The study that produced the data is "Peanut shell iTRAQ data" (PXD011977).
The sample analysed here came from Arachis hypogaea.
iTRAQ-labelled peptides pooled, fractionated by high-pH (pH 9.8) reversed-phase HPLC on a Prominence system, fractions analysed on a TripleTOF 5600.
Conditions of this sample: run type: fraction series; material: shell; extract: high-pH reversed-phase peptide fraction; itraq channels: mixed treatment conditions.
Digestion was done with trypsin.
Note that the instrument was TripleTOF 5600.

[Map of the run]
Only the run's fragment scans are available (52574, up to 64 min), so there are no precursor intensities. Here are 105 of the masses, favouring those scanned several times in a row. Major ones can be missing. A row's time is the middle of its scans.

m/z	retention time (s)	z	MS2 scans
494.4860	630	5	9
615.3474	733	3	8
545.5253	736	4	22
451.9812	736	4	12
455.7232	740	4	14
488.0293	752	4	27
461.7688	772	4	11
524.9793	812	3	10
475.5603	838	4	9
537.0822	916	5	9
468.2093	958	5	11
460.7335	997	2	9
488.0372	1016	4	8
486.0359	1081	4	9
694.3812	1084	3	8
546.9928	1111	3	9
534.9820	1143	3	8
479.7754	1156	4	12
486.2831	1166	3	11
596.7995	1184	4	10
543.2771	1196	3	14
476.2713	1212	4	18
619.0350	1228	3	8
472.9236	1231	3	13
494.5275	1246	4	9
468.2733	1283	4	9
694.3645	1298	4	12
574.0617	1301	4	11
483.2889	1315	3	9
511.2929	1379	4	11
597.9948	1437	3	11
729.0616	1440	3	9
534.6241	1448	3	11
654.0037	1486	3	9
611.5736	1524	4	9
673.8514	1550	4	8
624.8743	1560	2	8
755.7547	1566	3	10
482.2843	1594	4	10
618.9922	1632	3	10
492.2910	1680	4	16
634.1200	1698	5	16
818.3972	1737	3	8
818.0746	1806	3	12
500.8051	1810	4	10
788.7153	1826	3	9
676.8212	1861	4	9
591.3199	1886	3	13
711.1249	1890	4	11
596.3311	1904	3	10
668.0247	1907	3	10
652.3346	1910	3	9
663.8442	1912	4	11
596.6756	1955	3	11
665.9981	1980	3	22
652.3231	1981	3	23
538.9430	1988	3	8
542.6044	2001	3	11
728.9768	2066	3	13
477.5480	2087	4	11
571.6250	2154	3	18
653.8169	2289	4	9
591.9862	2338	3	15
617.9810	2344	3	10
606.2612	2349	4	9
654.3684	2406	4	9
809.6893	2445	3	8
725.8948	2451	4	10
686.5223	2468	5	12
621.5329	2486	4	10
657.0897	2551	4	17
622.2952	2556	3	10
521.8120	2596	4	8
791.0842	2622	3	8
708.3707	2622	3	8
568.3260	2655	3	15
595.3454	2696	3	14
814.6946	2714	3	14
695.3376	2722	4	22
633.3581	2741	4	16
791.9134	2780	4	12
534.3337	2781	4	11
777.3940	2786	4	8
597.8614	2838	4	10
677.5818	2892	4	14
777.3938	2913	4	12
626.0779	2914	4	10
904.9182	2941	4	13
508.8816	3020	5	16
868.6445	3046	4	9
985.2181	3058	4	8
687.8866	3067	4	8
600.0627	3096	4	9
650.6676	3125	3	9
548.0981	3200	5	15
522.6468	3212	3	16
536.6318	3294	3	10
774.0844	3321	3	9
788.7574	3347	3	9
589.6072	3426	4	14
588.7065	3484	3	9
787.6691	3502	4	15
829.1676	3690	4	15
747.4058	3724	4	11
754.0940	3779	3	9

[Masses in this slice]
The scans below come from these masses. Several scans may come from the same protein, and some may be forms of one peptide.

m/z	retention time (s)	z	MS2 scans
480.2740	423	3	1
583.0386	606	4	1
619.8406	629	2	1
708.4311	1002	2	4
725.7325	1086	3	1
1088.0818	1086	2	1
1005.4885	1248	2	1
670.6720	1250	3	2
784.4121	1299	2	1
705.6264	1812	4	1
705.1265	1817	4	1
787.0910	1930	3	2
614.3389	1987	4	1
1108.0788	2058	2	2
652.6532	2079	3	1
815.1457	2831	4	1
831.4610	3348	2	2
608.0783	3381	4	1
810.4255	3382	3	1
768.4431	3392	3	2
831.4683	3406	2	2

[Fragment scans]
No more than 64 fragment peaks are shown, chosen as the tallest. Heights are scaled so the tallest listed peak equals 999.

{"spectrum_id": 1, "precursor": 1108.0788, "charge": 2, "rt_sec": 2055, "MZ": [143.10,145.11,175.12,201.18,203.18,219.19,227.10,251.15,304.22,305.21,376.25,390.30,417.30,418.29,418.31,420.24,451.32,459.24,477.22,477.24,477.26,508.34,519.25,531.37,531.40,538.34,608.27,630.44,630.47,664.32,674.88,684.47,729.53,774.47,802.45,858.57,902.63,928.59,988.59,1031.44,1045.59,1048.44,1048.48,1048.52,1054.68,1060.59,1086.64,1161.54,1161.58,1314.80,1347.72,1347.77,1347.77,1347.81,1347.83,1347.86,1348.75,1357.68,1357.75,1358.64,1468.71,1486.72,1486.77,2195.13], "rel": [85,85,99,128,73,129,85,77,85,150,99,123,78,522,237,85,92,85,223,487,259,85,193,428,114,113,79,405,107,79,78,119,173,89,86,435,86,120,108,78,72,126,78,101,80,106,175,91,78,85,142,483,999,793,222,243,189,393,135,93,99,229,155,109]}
Interpreted peaks:
| m/z | ion |
|---|---|
| 175.12 | y1 |
| 519.25 | y4 |
| 1048.44 | y9 |
| 1161.54 | y10 |
| 1357.68 | y12 |
| 1486.72 | y13 |
| 418.29 | b1 |
| 531.37 | b2 |
| 630.44 | b3 |
| 729.53 | b4 |
| 858.57 | b5 |
| 1054.68 | b7 |
| 1031.44 | y9-17 |
| 1468.71 | y13-18 |
| 390.30 | a1 |
| 305.21 | intact tag |
Likeliest peptide: (itraq8)-LIVVEPVLPESTDESQR
Probability correct: 99%
Protein: O-methyltransferase domain-containing protein (Ahy_B10g104423, A0A444X5Q8)

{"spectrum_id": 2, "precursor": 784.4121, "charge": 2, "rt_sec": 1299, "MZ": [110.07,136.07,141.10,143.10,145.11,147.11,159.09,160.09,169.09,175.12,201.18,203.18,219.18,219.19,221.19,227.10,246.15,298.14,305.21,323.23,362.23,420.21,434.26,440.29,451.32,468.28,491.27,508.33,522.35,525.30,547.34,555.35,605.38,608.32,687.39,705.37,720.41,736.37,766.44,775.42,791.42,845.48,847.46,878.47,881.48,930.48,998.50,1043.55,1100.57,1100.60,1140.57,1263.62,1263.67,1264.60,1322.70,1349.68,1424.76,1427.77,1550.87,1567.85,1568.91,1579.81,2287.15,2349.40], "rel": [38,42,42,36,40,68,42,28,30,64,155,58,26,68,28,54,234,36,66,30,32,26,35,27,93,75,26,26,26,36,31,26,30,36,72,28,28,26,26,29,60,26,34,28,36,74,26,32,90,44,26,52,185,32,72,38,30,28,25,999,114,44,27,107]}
Interpreted peaks:
| m/z | ion |
|---|---|
| 175.12 | y1 |
| 246.15 | y2 |
| 687.39 | y6 |
| 930.48 | y9 |
| 1043.55 | y10 |
| 1100.57 | y11 |
| 468.28 | b1 |
| 525.30 | b2 |
| 766.44 | b5 |
| 881.48 | b6 |
| 1322.70 | b10 |
| 440.29 | a1 |
| 775.42 | parent-18^2 |
| 1567.85 | parent |
| 136.07 | immonium Y |
Likeliest peptide: (itraq8)-YGLGADNVLDAR
Probability correct: 99%
Protein: FAD-binding PCMH-type domain-containing protein (Ahy_B03g062117, A0A444ZT41)

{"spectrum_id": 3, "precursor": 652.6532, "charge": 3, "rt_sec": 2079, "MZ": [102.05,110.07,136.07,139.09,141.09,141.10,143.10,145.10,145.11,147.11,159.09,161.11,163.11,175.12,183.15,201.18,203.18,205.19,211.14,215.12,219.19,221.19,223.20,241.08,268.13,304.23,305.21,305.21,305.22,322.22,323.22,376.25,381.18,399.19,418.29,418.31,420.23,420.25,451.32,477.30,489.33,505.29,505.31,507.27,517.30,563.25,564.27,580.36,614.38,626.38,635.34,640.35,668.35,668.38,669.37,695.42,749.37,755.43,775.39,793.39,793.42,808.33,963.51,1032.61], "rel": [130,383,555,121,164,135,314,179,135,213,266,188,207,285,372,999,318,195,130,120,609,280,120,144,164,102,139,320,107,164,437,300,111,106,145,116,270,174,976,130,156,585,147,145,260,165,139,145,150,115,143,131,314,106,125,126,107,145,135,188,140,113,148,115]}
Interpreted peaks: no ion series assigned
Likeliest peptide: unknown

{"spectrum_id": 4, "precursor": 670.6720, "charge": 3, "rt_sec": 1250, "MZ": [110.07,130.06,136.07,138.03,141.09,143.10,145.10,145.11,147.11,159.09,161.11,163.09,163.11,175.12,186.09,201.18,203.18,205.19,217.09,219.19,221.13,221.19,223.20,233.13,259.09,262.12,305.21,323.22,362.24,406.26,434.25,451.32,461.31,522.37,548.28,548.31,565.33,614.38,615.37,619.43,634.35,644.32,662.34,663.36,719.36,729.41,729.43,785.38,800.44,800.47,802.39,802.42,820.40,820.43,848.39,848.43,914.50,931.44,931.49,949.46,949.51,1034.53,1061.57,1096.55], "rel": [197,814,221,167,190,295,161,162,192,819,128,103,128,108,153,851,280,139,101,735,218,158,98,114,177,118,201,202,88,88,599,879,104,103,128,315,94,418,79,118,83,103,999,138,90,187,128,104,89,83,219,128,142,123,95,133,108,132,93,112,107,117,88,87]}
Interpreted peaks:
| m/z | ion |
|---|---|
| 451.32 | y1 |
| 614.38 | y2 |
| 729.41 | y3 |
| 800.44 | y4 |
| 914.50 | y5 |
| 1061.57 | y6 |
| 434.25 | b1 |
| 548.31 | b2 |
| 662.34 | b3 |
| 848.43 | b4 |
| 949.46 | b5 |
| 1096.55 | b6 |
| 931.44 | b5-18 |
| 406.26 | a1 |
| 634.35 | a3 |
| 820.43 | a4 |
| 136.07 | immonium Y |
| 159.09 | immonium W |
Likeliest peptide: (itraq8)-ENNWTFNADYK(itraq8)
Probability correct: 99%
Protein: Outer envelope pore protein (Ahy_A08g037776, A0A445BRU6)

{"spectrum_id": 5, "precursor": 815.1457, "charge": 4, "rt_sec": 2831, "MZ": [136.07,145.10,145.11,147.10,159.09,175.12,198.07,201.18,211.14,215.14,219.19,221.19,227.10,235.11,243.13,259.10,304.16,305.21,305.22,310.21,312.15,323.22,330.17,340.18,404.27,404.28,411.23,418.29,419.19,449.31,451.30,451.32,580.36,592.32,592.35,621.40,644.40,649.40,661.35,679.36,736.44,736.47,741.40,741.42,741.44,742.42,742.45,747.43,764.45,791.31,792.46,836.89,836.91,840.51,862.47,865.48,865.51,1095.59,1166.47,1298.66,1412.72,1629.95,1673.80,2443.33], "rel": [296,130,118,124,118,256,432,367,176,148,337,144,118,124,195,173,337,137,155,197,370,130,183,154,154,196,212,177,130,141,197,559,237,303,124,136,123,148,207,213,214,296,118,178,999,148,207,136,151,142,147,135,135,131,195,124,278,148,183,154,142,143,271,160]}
Interpreted peaks:
| m/z | ion |
|---|---|
| 175.12 | y1 |
| 741.42 | y7 |
| 404.28 | b1 |
| 747.43 | b4 |
| 1298.66 | b9 |
| 1412.72 | b10 |
| 836.89 | b12^2 |
Likeliest peptide: (itraq8)-VDEVLGEDHNMEPVFDGTEVPGLEGLR
Probability correct: 90%
Protein: a variant or close relative of Uncharacterized protein (Ahy_A07g033590, A0A445C9R9)

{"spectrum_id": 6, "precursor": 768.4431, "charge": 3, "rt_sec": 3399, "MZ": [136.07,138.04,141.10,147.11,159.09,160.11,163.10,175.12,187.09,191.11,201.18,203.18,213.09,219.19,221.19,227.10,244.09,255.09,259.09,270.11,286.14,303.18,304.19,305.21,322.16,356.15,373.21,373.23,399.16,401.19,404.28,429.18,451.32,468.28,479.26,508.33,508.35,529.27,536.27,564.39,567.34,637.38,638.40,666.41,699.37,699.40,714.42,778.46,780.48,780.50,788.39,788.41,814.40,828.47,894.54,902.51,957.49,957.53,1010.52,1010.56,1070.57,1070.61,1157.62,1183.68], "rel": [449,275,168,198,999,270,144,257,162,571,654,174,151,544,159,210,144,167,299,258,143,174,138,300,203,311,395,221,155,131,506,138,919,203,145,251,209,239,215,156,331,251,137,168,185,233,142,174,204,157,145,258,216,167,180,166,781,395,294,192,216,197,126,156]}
Interpreted peaks:
| m/z | ion |
|---|---|
| 451.32 | y1 |
| 564.39 | y2 |
| 780.48 | y4 |
| 404.28 | b1 |
| 567.34 | b2 |
| 714.42 | b3 |
| 957.49 | b5 |
| 1070.57 | b6 |
| 1183.68 | b7 |
| 136.07 | immonium Y |
| 305.21 | intact tag |
Likeliest peptide: (itraq8)-VYFNEILIGGLSELK(itraq8)
Probability correct: 99%
Protein: Uncharacterized protein (Ahy_A07g033590, A0A445C9R9)

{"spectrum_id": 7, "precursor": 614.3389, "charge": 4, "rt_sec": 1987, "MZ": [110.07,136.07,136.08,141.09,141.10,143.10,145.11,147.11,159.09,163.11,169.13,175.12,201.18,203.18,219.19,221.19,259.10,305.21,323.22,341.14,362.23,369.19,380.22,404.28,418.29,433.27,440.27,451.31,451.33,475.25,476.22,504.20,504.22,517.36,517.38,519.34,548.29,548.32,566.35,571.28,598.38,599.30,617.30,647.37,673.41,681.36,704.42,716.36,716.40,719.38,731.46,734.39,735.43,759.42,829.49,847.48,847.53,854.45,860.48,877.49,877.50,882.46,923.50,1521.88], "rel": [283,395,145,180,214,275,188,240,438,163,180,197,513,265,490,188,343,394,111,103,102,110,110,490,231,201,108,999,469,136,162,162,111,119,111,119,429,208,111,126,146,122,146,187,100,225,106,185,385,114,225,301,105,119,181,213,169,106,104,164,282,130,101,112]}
Interpreted peaks:
| m/z | ion |
|---|---|
| 451.31 | y1 |
| 566.35 | y2 |
| 681.36 | y3 |
| 877.49 | y5 |
| 362.23 | b1 |
| 433.27 | b2 |
| 548.29 | b3 |
| 647.37 | b4 |
| 734.39 | b5 |
| 847.48 | b6 |
| 548.32 | y2-18 |
| 860.48 | y5-17 |
| 305.21 | intact tag |
Likeliest peptide: (itraq8)-GADVSLPAGNYLIPVDDK(itraq8) picked at isotope +2
Probability correct: 75%
Runners-up: (itraq8)-GADVSLPAGN(deam)YLIPVDDK(itraq8) picked at isotope +1 (confidence 20%)
The extra dalton could be deamidation or an isotope peak.
Protein: Peptidase A1 domain-containing protein (Ahy_A08g041108, A0A445C1N1)

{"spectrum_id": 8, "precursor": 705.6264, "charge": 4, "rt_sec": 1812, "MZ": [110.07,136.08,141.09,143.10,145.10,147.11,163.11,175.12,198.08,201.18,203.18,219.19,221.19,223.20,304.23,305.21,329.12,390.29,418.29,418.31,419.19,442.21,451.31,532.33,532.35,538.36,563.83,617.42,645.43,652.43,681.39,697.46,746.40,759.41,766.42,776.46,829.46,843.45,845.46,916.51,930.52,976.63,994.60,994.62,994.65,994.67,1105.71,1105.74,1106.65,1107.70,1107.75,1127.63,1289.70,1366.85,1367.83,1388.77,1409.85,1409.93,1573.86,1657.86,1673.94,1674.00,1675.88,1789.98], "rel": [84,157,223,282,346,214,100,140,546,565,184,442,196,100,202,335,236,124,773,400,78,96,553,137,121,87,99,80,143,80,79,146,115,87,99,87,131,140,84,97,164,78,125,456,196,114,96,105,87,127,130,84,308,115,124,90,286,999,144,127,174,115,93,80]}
Interpreted peaks:
| m/z | ion |
|---|---|
| 175.12 | y1 |
| 419.19 | y3 |
| 746.40 | y6 |
| 843.45 | y7 |
| 563.83 | b4^2 |
| 1289.70 | b5 |
| 1388.77 | b6 |
| 759.41 | b7^2 |
| 1675.88 | b9 |
| 1657.86 | b9-18 |
| 136.08 | immonium Y |
Likeliest peptide: (itraq8)-MK(itraq8)EEYVEGTLVSPTIIEDR picked at isotope +2
Probability correct: 90%
Protein: Plastid lipid-associated protein/fibrillin conserved domain-containing protein (Ahy_A09g045640, A0A445BMV2)

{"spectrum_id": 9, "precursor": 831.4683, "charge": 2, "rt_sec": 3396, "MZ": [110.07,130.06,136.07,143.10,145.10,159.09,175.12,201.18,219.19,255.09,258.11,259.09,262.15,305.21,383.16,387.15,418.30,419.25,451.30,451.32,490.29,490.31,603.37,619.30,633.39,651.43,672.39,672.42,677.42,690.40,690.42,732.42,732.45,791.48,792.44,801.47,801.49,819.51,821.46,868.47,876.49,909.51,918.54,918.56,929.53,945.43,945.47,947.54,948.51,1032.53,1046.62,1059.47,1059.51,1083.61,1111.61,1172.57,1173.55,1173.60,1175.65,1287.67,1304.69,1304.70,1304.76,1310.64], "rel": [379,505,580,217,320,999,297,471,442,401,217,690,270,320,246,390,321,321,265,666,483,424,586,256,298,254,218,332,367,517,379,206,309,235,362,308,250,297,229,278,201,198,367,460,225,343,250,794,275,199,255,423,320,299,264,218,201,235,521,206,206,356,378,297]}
Interpreted peaks:
| m/z | ion |
|---|---|
| 633.39 | b3 |
| 732.45 | b4 |
| 918.56 | b6 |
| 1046.62 | b7 |
| 1175.65 | b8 |
| 1304.70 | b9 |
| 801.47 | b5-18 |
| 1287.67 | b9-17 |
Likeliest peptide: (itraq8)-TLNVSVQEEIIL
Probability correct: 90%
Protein: Uncharacterized protein (Ahy_B05g076064, A0A444Z2V2)

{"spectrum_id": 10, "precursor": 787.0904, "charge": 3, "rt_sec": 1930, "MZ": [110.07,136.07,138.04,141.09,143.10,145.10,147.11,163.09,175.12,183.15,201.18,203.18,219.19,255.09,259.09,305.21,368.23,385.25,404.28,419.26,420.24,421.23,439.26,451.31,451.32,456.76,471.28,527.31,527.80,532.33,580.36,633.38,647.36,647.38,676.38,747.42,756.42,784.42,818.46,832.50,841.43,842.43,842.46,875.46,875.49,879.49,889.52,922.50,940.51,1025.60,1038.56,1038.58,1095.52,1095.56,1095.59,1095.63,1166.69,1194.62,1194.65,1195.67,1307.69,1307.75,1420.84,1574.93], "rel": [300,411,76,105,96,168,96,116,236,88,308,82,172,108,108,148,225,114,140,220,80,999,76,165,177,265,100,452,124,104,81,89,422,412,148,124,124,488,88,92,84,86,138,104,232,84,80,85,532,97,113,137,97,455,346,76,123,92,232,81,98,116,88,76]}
Interpreted peaks:
| m/z | ion |
|---|---|
| 451.32 | y1 |
| 580.36 | y2 |
| 879.49 | y5 |
| 1307.69 | y9 |
| 404.28 | b1 |
| 832.50 | b5 |
| 889.52 | b6 |
Likeliest peptide: (itraq8)-VVTIDGYTDVLPSN(deam)EK(itraq8)
Probability correct: 40%
Runners-up: (itraq8)-VVTIDGYTDVLPSNEK(itraq8) picked at isotope +1 (confidence 5%)
The extra dalton could be deamidation or an isotope peak.
Protein: Cysteine proteinase (Ahy_A07g034559, A0A445CC66), if the peptide is right

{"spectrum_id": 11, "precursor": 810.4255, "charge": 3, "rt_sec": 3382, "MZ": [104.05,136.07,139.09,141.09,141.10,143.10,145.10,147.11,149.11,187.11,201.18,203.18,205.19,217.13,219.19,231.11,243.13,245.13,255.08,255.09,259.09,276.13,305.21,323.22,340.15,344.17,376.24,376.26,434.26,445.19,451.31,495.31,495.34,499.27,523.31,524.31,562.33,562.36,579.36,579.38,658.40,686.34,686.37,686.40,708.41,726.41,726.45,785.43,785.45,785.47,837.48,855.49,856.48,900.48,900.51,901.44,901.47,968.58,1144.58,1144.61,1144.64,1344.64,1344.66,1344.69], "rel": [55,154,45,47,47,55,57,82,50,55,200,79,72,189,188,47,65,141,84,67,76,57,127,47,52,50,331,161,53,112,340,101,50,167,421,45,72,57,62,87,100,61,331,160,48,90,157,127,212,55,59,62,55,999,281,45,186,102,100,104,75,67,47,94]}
Interpreted peaks:
| m/z | ion |
|---|---|
| 451.31 | y1 |
| 579.38 | y2 |
| 726.45 | y3 |
| 855.49 | y4 |
| 968.58 | y5 |
| 376.26 | b1 |
| 523.31 | b2 |
| 686.37 | b3 |
| 785.45 | b4 |
| 900.48 | b5 |
| 1144.61 | b7 |
| 562.36 | y2-17 |
| 837.48 | y4-18 |
| 1344.66 | b9-18 |
| 495.31 | a2 |
| 658.40 | a3 |
| 276.13 | internal FQ |
| 104.05 | immonium M |
| 136.07 | immonium Y |
Likeliest peptide: (itraq8)-AFYVDPFMSVLEFQK(itraq8)
Probability correct: 99%
Protein: O-methyltransferase domain-containing protein (Ahy_B10g104423, A0A444X5Q8)

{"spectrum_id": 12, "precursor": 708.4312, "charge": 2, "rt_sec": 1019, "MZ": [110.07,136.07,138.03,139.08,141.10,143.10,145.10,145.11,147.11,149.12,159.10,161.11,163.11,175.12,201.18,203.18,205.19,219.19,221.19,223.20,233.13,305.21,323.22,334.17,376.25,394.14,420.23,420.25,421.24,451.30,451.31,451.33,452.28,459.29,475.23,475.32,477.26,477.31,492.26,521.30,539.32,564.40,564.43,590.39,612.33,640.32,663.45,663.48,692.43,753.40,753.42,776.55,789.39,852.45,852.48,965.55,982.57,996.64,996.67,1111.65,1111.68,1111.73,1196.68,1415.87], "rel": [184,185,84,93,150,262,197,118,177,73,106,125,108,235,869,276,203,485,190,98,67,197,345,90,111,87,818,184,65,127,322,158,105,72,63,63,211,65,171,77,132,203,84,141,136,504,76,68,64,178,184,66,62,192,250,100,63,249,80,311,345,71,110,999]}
Interpreted peaks:
| m/z | ion |
|---|---|
| 451.31 | y1 |
| 564.40 | y2 |
| 663.48 | y3 |
| 776.55 | y4 |
| 996.64 | y6 |
| 420.23 | b1 |
| 477.26 | b2 |
| 640.32 | b3 |
| 753.40 | b4 |
| 852.48 | b5 |
| 965.55 | b6 |
| 612.33 | a3 |
| 1415.87 | parent |
| 334.17 | internal GYI |
| 136.07 | immonium Y |
| 305.21 | intact tag |
Likeliest peptide: (itraq8)-N(deam)GYIVIK(itraq8)
Probability correct: 99%
Protein: Eukaryotic translation initiation factor 5A (IF5A, J7LMM2)

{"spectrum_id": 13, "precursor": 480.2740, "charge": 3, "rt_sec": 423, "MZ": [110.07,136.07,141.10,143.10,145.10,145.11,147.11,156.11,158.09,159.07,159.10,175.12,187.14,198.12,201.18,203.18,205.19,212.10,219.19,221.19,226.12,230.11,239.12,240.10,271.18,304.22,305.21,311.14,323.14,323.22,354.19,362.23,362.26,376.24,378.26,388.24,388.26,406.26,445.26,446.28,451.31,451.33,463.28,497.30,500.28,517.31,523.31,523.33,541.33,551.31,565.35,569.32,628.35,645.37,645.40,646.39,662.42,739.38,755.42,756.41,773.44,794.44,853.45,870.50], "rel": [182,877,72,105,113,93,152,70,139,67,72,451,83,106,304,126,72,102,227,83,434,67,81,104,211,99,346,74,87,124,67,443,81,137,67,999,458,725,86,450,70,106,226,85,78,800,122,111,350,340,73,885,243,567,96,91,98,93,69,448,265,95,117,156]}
Interpreted peaks:
| m/z | ion |
|---|---|
| 175.12 | y1 |
| 446.28 | y4 |
| 517.31 | y5 |
| 645.37 | y6 |
| 773.44 | y7 |
| 406.26 | b1 |
| 569.32 | b2 |
| 794.44 | b4 |
| 158.09 | y1-17 |
| 271.18 | y2-17 |
| 500.28 | y5-17 |
| 628.35 | y6-17 |
| 755.42 | y7-18 |
| 756.41 | y7-17 |
| 853.45 | y8-17 |
| 551.31 | b2-18 |
| 378.26 | a1 |
| 541.33 | a2 |
| 198.12 | internal PQ-28 |
| 212.10 | internal AGT-18 |
| 226.12 | internal PQ |
| 230.11 | internal AGT |
| 136.07 | immonium Y |
Likeliest peptide: (itraq8)-TYPQQAGTIR
Probability correct: 99%
Protein: Eukaryotic translation initiation factor 5A (IF5A, J7LMM2)

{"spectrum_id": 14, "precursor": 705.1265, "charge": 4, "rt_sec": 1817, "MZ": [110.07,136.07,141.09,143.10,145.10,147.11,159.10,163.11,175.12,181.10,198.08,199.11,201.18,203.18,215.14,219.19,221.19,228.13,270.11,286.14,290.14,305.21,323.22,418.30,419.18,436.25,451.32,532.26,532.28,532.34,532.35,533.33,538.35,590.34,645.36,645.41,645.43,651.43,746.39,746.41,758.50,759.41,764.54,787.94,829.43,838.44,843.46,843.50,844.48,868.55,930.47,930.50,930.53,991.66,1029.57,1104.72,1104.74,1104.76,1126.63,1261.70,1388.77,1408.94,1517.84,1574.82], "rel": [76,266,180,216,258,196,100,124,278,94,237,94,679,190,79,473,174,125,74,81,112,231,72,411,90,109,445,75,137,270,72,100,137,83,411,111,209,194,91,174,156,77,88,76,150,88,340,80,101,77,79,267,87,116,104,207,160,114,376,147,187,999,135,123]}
Interpreted peaks:
| m/z | ion |
|---|---|
| 175.12 | y1 |
| 290.14 | y2 |
| 419.18 | y3 |
| 532.26 | y4 |
| 645.36 | y5 |
| 746.41 | y6 |
| 843.46 | y7 |
| 930.50 | y8 |
| 1029.57 | y9 |
| 436.25 | b1 |
| 868.55 | b2 |
| 1126.63 | b4 |
| 1388.77 | b6 |
| 1517.84 | b7 |
| 759.41 | b7^2 |
| 1574.82 | b8 |
| 838.44 | b9^2 |
| 829.43 | b9-18^2 |
| 136.07 | immonium Y |
| 305.21 | intact tag |
Likeliest peptide: (itraq8)-MK(itraq8)EEYVEGTLVSPTIIEDR
Probability correct: 99%
Protein: Plastid lipid-associated protein/fibrillin conserved domain-containing protein (Ahy_A09g045640, A0A445BMV2)

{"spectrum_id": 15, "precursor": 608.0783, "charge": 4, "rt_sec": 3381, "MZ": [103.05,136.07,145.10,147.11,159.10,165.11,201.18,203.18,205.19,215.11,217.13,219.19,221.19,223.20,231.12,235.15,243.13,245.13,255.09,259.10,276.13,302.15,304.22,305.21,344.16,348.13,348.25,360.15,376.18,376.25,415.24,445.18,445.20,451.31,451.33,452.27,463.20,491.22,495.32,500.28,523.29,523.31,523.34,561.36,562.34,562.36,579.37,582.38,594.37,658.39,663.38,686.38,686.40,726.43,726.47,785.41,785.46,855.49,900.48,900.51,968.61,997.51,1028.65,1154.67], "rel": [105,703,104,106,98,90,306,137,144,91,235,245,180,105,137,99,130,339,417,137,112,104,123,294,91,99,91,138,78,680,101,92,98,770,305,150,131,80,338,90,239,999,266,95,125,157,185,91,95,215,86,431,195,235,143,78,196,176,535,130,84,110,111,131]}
Same neutral mass as scan 11, at another charge and at about the same time. Recurring here: that scan's b1, b2, b3, b4, b5, y1, y2 and y4.
Interpreted peaks:
| m/z | ion |
|---|---|
| 451.31 | y1 |
| 579.37 | y2 |
| 726.43 | y3 |
| 855.49 | y4 |
| 1154.67 | y7 |
| 376.25 | b1 |
| 523.31 | b2 |
| 686.38 | b3 |
| 785.46 | b4 |
| 900.48 | b5 |
| 997.51 | b6 |
| 562.34 | y2-17 |
| 348.25 | a1 |
| 495.32 | a2 |
| 658.39 | a3 |
| 217.13 | internal PF-28 |
| 243.13 | internal LE |
| 245.13 | internal PF |
| 276.13 | internal FQ |
| 360.15 | internal DPF |
| 463.20 | internal PFMS |
| 136.07 | immonium Y |
| 305.21 | intact tag |
Likeliest peptide: (itraq8)-AFYVDPFMSVLEFQK(itraq8)
Probability correct: 99%
Protein: O-methyltransferase domain-containing protein (Ahy_B10g104423, A0A444X5Q8)

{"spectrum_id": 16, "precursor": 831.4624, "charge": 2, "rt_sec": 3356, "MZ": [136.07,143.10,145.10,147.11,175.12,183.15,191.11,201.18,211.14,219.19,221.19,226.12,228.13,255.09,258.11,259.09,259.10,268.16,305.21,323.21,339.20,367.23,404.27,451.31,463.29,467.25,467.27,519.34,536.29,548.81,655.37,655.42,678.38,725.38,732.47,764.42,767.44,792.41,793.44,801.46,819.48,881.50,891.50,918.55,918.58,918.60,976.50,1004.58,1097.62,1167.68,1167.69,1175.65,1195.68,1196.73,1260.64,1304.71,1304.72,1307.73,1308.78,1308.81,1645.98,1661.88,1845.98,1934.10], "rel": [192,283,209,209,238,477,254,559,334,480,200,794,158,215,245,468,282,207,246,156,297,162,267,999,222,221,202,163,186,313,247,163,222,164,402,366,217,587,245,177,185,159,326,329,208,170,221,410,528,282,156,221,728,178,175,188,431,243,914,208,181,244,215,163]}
Interpreted peaks:
| m/z | ion |
|---|---|
| 519.34 | b2 |
| 819.48 | b5 |
| 918.55 | b6 |
| 1175.65 | b8 |
| 801.46 | b5-18 |
| 305.21 | intact tag |
Likeliest peptide: (itraq8)-TLNVSVQEEIIL
Probability correct: 90%
Protein: Uncharacterized protein (Ahy_B05g076064, A0A444Z2V2)

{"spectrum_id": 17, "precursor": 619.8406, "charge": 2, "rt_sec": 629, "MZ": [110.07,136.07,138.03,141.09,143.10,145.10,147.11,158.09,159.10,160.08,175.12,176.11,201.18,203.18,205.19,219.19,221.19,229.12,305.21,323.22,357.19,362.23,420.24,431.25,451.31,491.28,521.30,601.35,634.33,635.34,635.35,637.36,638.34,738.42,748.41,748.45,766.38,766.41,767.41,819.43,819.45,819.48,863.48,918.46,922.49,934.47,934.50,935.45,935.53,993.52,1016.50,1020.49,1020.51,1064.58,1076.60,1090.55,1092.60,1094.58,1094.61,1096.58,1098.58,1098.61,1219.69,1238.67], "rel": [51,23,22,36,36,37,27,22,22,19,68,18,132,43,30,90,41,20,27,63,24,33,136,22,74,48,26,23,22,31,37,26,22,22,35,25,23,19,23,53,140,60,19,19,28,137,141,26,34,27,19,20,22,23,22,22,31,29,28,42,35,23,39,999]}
Interpreted peaks:
| m/z | ion |
|---|---|
| 175.12 | y1 |
| 601.35 | y6 |
| 748.41 | y7 |
| 819.45 | y8 |
| 420.24 | b1 |
| 491.28 | b2 |
| 638.34 | b3 |
| 766.41 | b4 |
| 922.49 | b6 |
| 993.52 | b7 |
| 1064.58 | b8 |
| 357.19 | y4-17 |
Likeliest peptide: (itraq8)-DAFQVGAAR
Probability correct: 99%
Protein: Peptidase A1 domain-containing protein (Ahy_A08g041108, A0A445C1N1)

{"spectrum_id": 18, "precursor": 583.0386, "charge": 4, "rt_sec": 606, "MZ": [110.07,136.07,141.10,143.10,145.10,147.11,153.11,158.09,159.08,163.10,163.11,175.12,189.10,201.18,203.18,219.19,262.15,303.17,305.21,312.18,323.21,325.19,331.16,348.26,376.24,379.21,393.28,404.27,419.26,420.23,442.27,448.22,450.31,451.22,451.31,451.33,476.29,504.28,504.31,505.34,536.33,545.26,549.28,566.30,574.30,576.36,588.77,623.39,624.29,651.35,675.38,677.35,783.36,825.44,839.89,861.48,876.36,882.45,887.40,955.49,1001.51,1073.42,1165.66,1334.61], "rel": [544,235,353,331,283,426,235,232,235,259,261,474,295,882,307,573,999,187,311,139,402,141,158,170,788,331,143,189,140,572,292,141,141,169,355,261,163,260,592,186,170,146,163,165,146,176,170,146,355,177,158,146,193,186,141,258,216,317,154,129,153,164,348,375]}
Interpreted peaks:
| m/z | ion |
|---|---|
| 175.12 | y1 |
| 262.15 | y2 |
| 448.22 | y4 |
| 876.36 | y8 |
| 588.77 | y11^2 |
| 624.29 | y12^2 |
| 1334.61 | y13 |
| 839.89 | y17^2 |
| 376.24 | b1 |
| 504.31 | b2 |
| 825.44 | b5 |
| 882.45 | b6 |
| 158.09 | y1-17 |
| 348.26 | a1 |
| 623.39 | a3 |
Likeliest peptide: (itraq8)-AQFSSGLSASGRPSEDADSR
Probability correct: 99%
Protein: RRM domain-containing protein (Ahy_A08g040332, A0A445BZL7)

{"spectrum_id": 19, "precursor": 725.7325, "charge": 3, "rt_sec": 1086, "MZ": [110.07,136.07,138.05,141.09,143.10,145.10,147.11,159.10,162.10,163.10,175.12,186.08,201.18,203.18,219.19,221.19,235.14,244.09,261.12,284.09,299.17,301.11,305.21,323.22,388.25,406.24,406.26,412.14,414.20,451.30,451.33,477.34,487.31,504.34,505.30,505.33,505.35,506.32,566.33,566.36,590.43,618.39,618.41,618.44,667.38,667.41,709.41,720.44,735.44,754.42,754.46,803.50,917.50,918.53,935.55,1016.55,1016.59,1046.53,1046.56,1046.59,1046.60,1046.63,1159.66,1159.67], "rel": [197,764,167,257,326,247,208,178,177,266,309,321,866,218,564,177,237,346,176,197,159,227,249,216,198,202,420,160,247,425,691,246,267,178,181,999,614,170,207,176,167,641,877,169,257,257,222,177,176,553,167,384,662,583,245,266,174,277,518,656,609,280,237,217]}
Interpreted peaks:
| m/z | ion |
|---|---|
| 451.33 | y1 |
| 667.38 | y3 |
| 754.42 | y4 |
| 917.50 | y5 |
| 1016.55 | y6 |
| 406.26 | b1 |
| 505.33 | b2 |
| 618.41 | b3 |
| 803.50 | b5 |
| 918.53 | b6 |
| 1046.59 | b7 |
| 1159.66 | b8 |
| 487.31 | b2-18 |
| 477.34 | a2 |
| 299.17 | internal IGQ |
| 414.20 | internal IGQD |
| 136.07 | immonium Y |
| 305.21 | intact tag |
Likeliest peptide: (itraq8)-TVIGQDQIVYSTDK(itraq8)
Probability correct: 99%
Protein: Iron-sulfur cluster biosynthesis family protein (Ahy_B02g060586, A0A445AIU5)

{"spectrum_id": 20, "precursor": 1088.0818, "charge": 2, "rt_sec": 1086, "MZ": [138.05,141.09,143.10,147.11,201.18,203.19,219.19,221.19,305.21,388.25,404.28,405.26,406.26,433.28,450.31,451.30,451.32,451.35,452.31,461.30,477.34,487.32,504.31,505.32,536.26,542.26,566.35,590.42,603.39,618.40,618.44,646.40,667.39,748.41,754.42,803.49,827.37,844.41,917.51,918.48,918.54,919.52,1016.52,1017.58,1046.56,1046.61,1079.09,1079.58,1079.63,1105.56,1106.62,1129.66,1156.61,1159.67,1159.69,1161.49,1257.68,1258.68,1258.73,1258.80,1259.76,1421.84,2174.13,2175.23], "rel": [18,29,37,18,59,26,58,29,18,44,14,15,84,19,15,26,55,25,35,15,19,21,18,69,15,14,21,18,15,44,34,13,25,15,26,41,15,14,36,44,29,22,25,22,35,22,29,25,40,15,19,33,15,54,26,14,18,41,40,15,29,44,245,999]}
The same neutral mass as scan 19, in a different charge state and at about the same time. Shared peaks include that scan's b1, b2, b3, b5, b8, y1, y3 and y4.
Interpreted peaks:
| m/z | ion |
|---|---|
| 451.32 | y1 |
| 566.35 | y2 |
| 667.39 | y3 |
| 754.42 | y4 |
| 1129.66 | y7 |
| 1257.68 | y8 |
| 406.26 | b1 |
| 505.32 | b2 |
| 618.40 | b3 |
| 803.49 | b5 |
| 1159.67 | b8 |
| 1258.73 | b9 |
| 487.32 | b2-18 |
| 590.42 | a3 |
| 1079.09 | parent-18^2 |
| 1079.58 | parent-17^2 |
| 305.21 | intact tag |
Likeliest peptide: (itraq8)-TVIGQDQIVYSTDK(itraq8)
Probability correct: 99%
Protein: Iron-sulfur cluster biosynthesis family protein (Ahy_B02g060586, A0A445AIU5)

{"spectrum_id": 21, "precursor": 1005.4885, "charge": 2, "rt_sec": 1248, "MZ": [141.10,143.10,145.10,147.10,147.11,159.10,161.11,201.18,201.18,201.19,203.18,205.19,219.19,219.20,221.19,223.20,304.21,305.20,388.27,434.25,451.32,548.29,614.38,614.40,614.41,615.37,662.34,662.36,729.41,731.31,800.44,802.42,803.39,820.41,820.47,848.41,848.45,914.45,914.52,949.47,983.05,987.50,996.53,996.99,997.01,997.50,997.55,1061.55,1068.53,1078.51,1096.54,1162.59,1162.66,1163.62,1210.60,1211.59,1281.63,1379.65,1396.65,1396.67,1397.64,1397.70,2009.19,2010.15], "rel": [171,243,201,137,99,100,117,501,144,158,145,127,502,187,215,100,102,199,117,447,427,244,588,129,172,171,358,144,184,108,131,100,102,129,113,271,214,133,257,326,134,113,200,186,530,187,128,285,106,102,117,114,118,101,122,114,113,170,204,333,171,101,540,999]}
The same neutral mass as scan 4, at another charge and at about the same time. Shared peaks include that scan's b4, b5, b6, y1, y2, y3, y4 and y6.
Interpreted peaks:
| m/z | ion |
|---|---|
| 451.32 | y1 |
| 614.38 | y2 |
| 729.41 | y3 |
| 800.44 | y4 |
| 1061.55 | y6 |
| 1162.59 | y7 |
| 434.25 | b1 |
| 548.29 | b2 |
| 662.34 | b3 |
| 848.41 | b4 |
| 949.47 | b5 |
| 1096.54 | b6 |
| 1210.60 | b7 |
| 1281.63 | b8 |
| 1396.65 | b9 |
| 1078.51 | b6-18 |
| 996.99 | parent-17^2 |
Likeliest peptide: (itraq8)-ENNWTFNADYK(itraq8)
Probability correct: 99%
Protein: Outer envelope pore protein (Ahy_A08g037776, A0A445BRU6)

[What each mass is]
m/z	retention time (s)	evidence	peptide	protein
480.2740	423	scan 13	(itraq8)-TYPQQAGTIR	IF5A
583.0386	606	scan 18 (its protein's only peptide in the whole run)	(itraq8)-AQFSSGLSASGRPSEDADSR	RRM domain-containing protein (A0A445BZL7) (rests on one peptide)
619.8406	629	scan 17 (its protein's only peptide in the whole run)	(itraq8)-DAFQVGAAR	Peptidase A1 domain-containing protein (A0A445C1N1) (rests on one peptide)
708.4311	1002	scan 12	(itraq8)-N(deam)GYIVIK(itraq8)	IF5A
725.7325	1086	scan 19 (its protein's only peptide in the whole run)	(itraq8)-TVIGQDQIVYSTDK(itraq8)	Iron-sulfur cluster biosynthesis family protein (A0A445AIU5) (rests on one peptide)
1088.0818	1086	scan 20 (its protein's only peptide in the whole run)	(itraq8)-TVIGQDQIVYSTDK(itraq8)	Iron-sulfur cluster biosynthesis family protein (A0A445AIU5) (rests on one peptide)
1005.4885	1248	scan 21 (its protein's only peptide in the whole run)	(itraq8)-ENNWTFNADYK(itraq8)	Outer envelope pore protein (A0A445BRU6) (rests on one peptide)
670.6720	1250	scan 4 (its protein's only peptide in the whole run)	(itraq8)-ENNWTFNADYK(itraq8)	Outer envelope pore protein (A0A445BRU6) (rests on one peptide)
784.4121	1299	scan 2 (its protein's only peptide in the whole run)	(itraq8)-YGLGADNVLDAR	FAD-binding PCMH-type domain-containing protein (A0A444ZT41) (rests on one peptide)
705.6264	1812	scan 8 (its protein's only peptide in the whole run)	(itraq8)-MK(itraq8)EEYVEGTLVSPTIIEDR picked at isotope +2	Plastid lipid-associated protein/fibrillin conserved domain-containing protein (A0A445BMV2) (rests on one peptide)
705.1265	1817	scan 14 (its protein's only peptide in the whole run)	(itraq8)-MK(itraq8)EEYVEGTLVSPTIIEDR	Plastid lipid-associated protein/fibrillin conserved domain-containing protein (A0A445BMV2) (rests on one peptide)
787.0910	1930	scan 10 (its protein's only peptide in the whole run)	(itraq8)-VVTIDGYTDVLPSN(deam)EK(itraq8) (only a guess)	Cysteine proteinase (A0A445CC66), if the peptide is right (rests on one peptide)
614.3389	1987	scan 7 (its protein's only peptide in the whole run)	(itraq8)-GADVSLPAGNYLIPVDDK(itraq8) picked at isotope +2 (uncertain)	Peptidase A1 domain-containing protein (A0A445C1N1) (rests on one peptide)
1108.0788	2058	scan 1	(itraq8)-LIVVEPVLPESTDESQR	O-methyltransferase domain-containing protein (A0A444X5Q8)
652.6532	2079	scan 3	not assigned	-
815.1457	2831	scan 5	(itraq8)-VDEVLGEDHNMEPVFDGTEVPGLEGLR	a variant or close relative of Uncharacterized protein (A0A445C9R9)
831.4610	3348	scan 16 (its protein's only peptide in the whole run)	(itraq8)-TLNVSVQEEIIL	Uncharacterized protein (A0A444Z2V2) (rests on one peptide)
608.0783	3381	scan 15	(itraq8)-AFYVDPFMSVLEFQK(itraq8)	O-methyltransferase domain-containing protein (A0A444X5Q8)
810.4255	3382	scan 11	(itraq8)-AFYVDPFMSVLEFQK(itraq8)	O-methyltransferase domain-containing protein (A0A444X5Q8)
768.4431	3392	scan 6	(itraq8)-VYFNEILIGGLSELK(itraq8)	Uncharacterized protein (A0A445C9R9)
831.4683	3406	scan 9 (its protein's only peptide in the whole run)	(itraq8)-TLNVSVQEEIIL	Uncharacterized protein (A0A444Z2V2) (rests on one peptide)

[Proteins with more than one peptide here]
- Scans 1, 11 and 15: 2 peptides of O-methyltransferase domain-containing protein (Ahy_B10g104423, A0A444X5Q8). These scans cover residues 316-332 and 373-387 of its 387 residues.
- Scans 5 and 6: 2 peptides of Uncharacterized protein (Ahy_A07g033590, A0A445C9R9) or of its close relatives.
- Scans 7 and 17: 2 peptides of Peptidase A1 domain-containing protein (Ahy_A08g041108, A0A445C1N1). These scans cover residues 381-389 and 422-439 of its 483 residues.
- Scans 12 and 13: 2 peptides of Eukaryotic translation initiation factor 5A (IF5A, J7LMM2). These scans cover residues 19-28 and 30-36 of its 160 residues.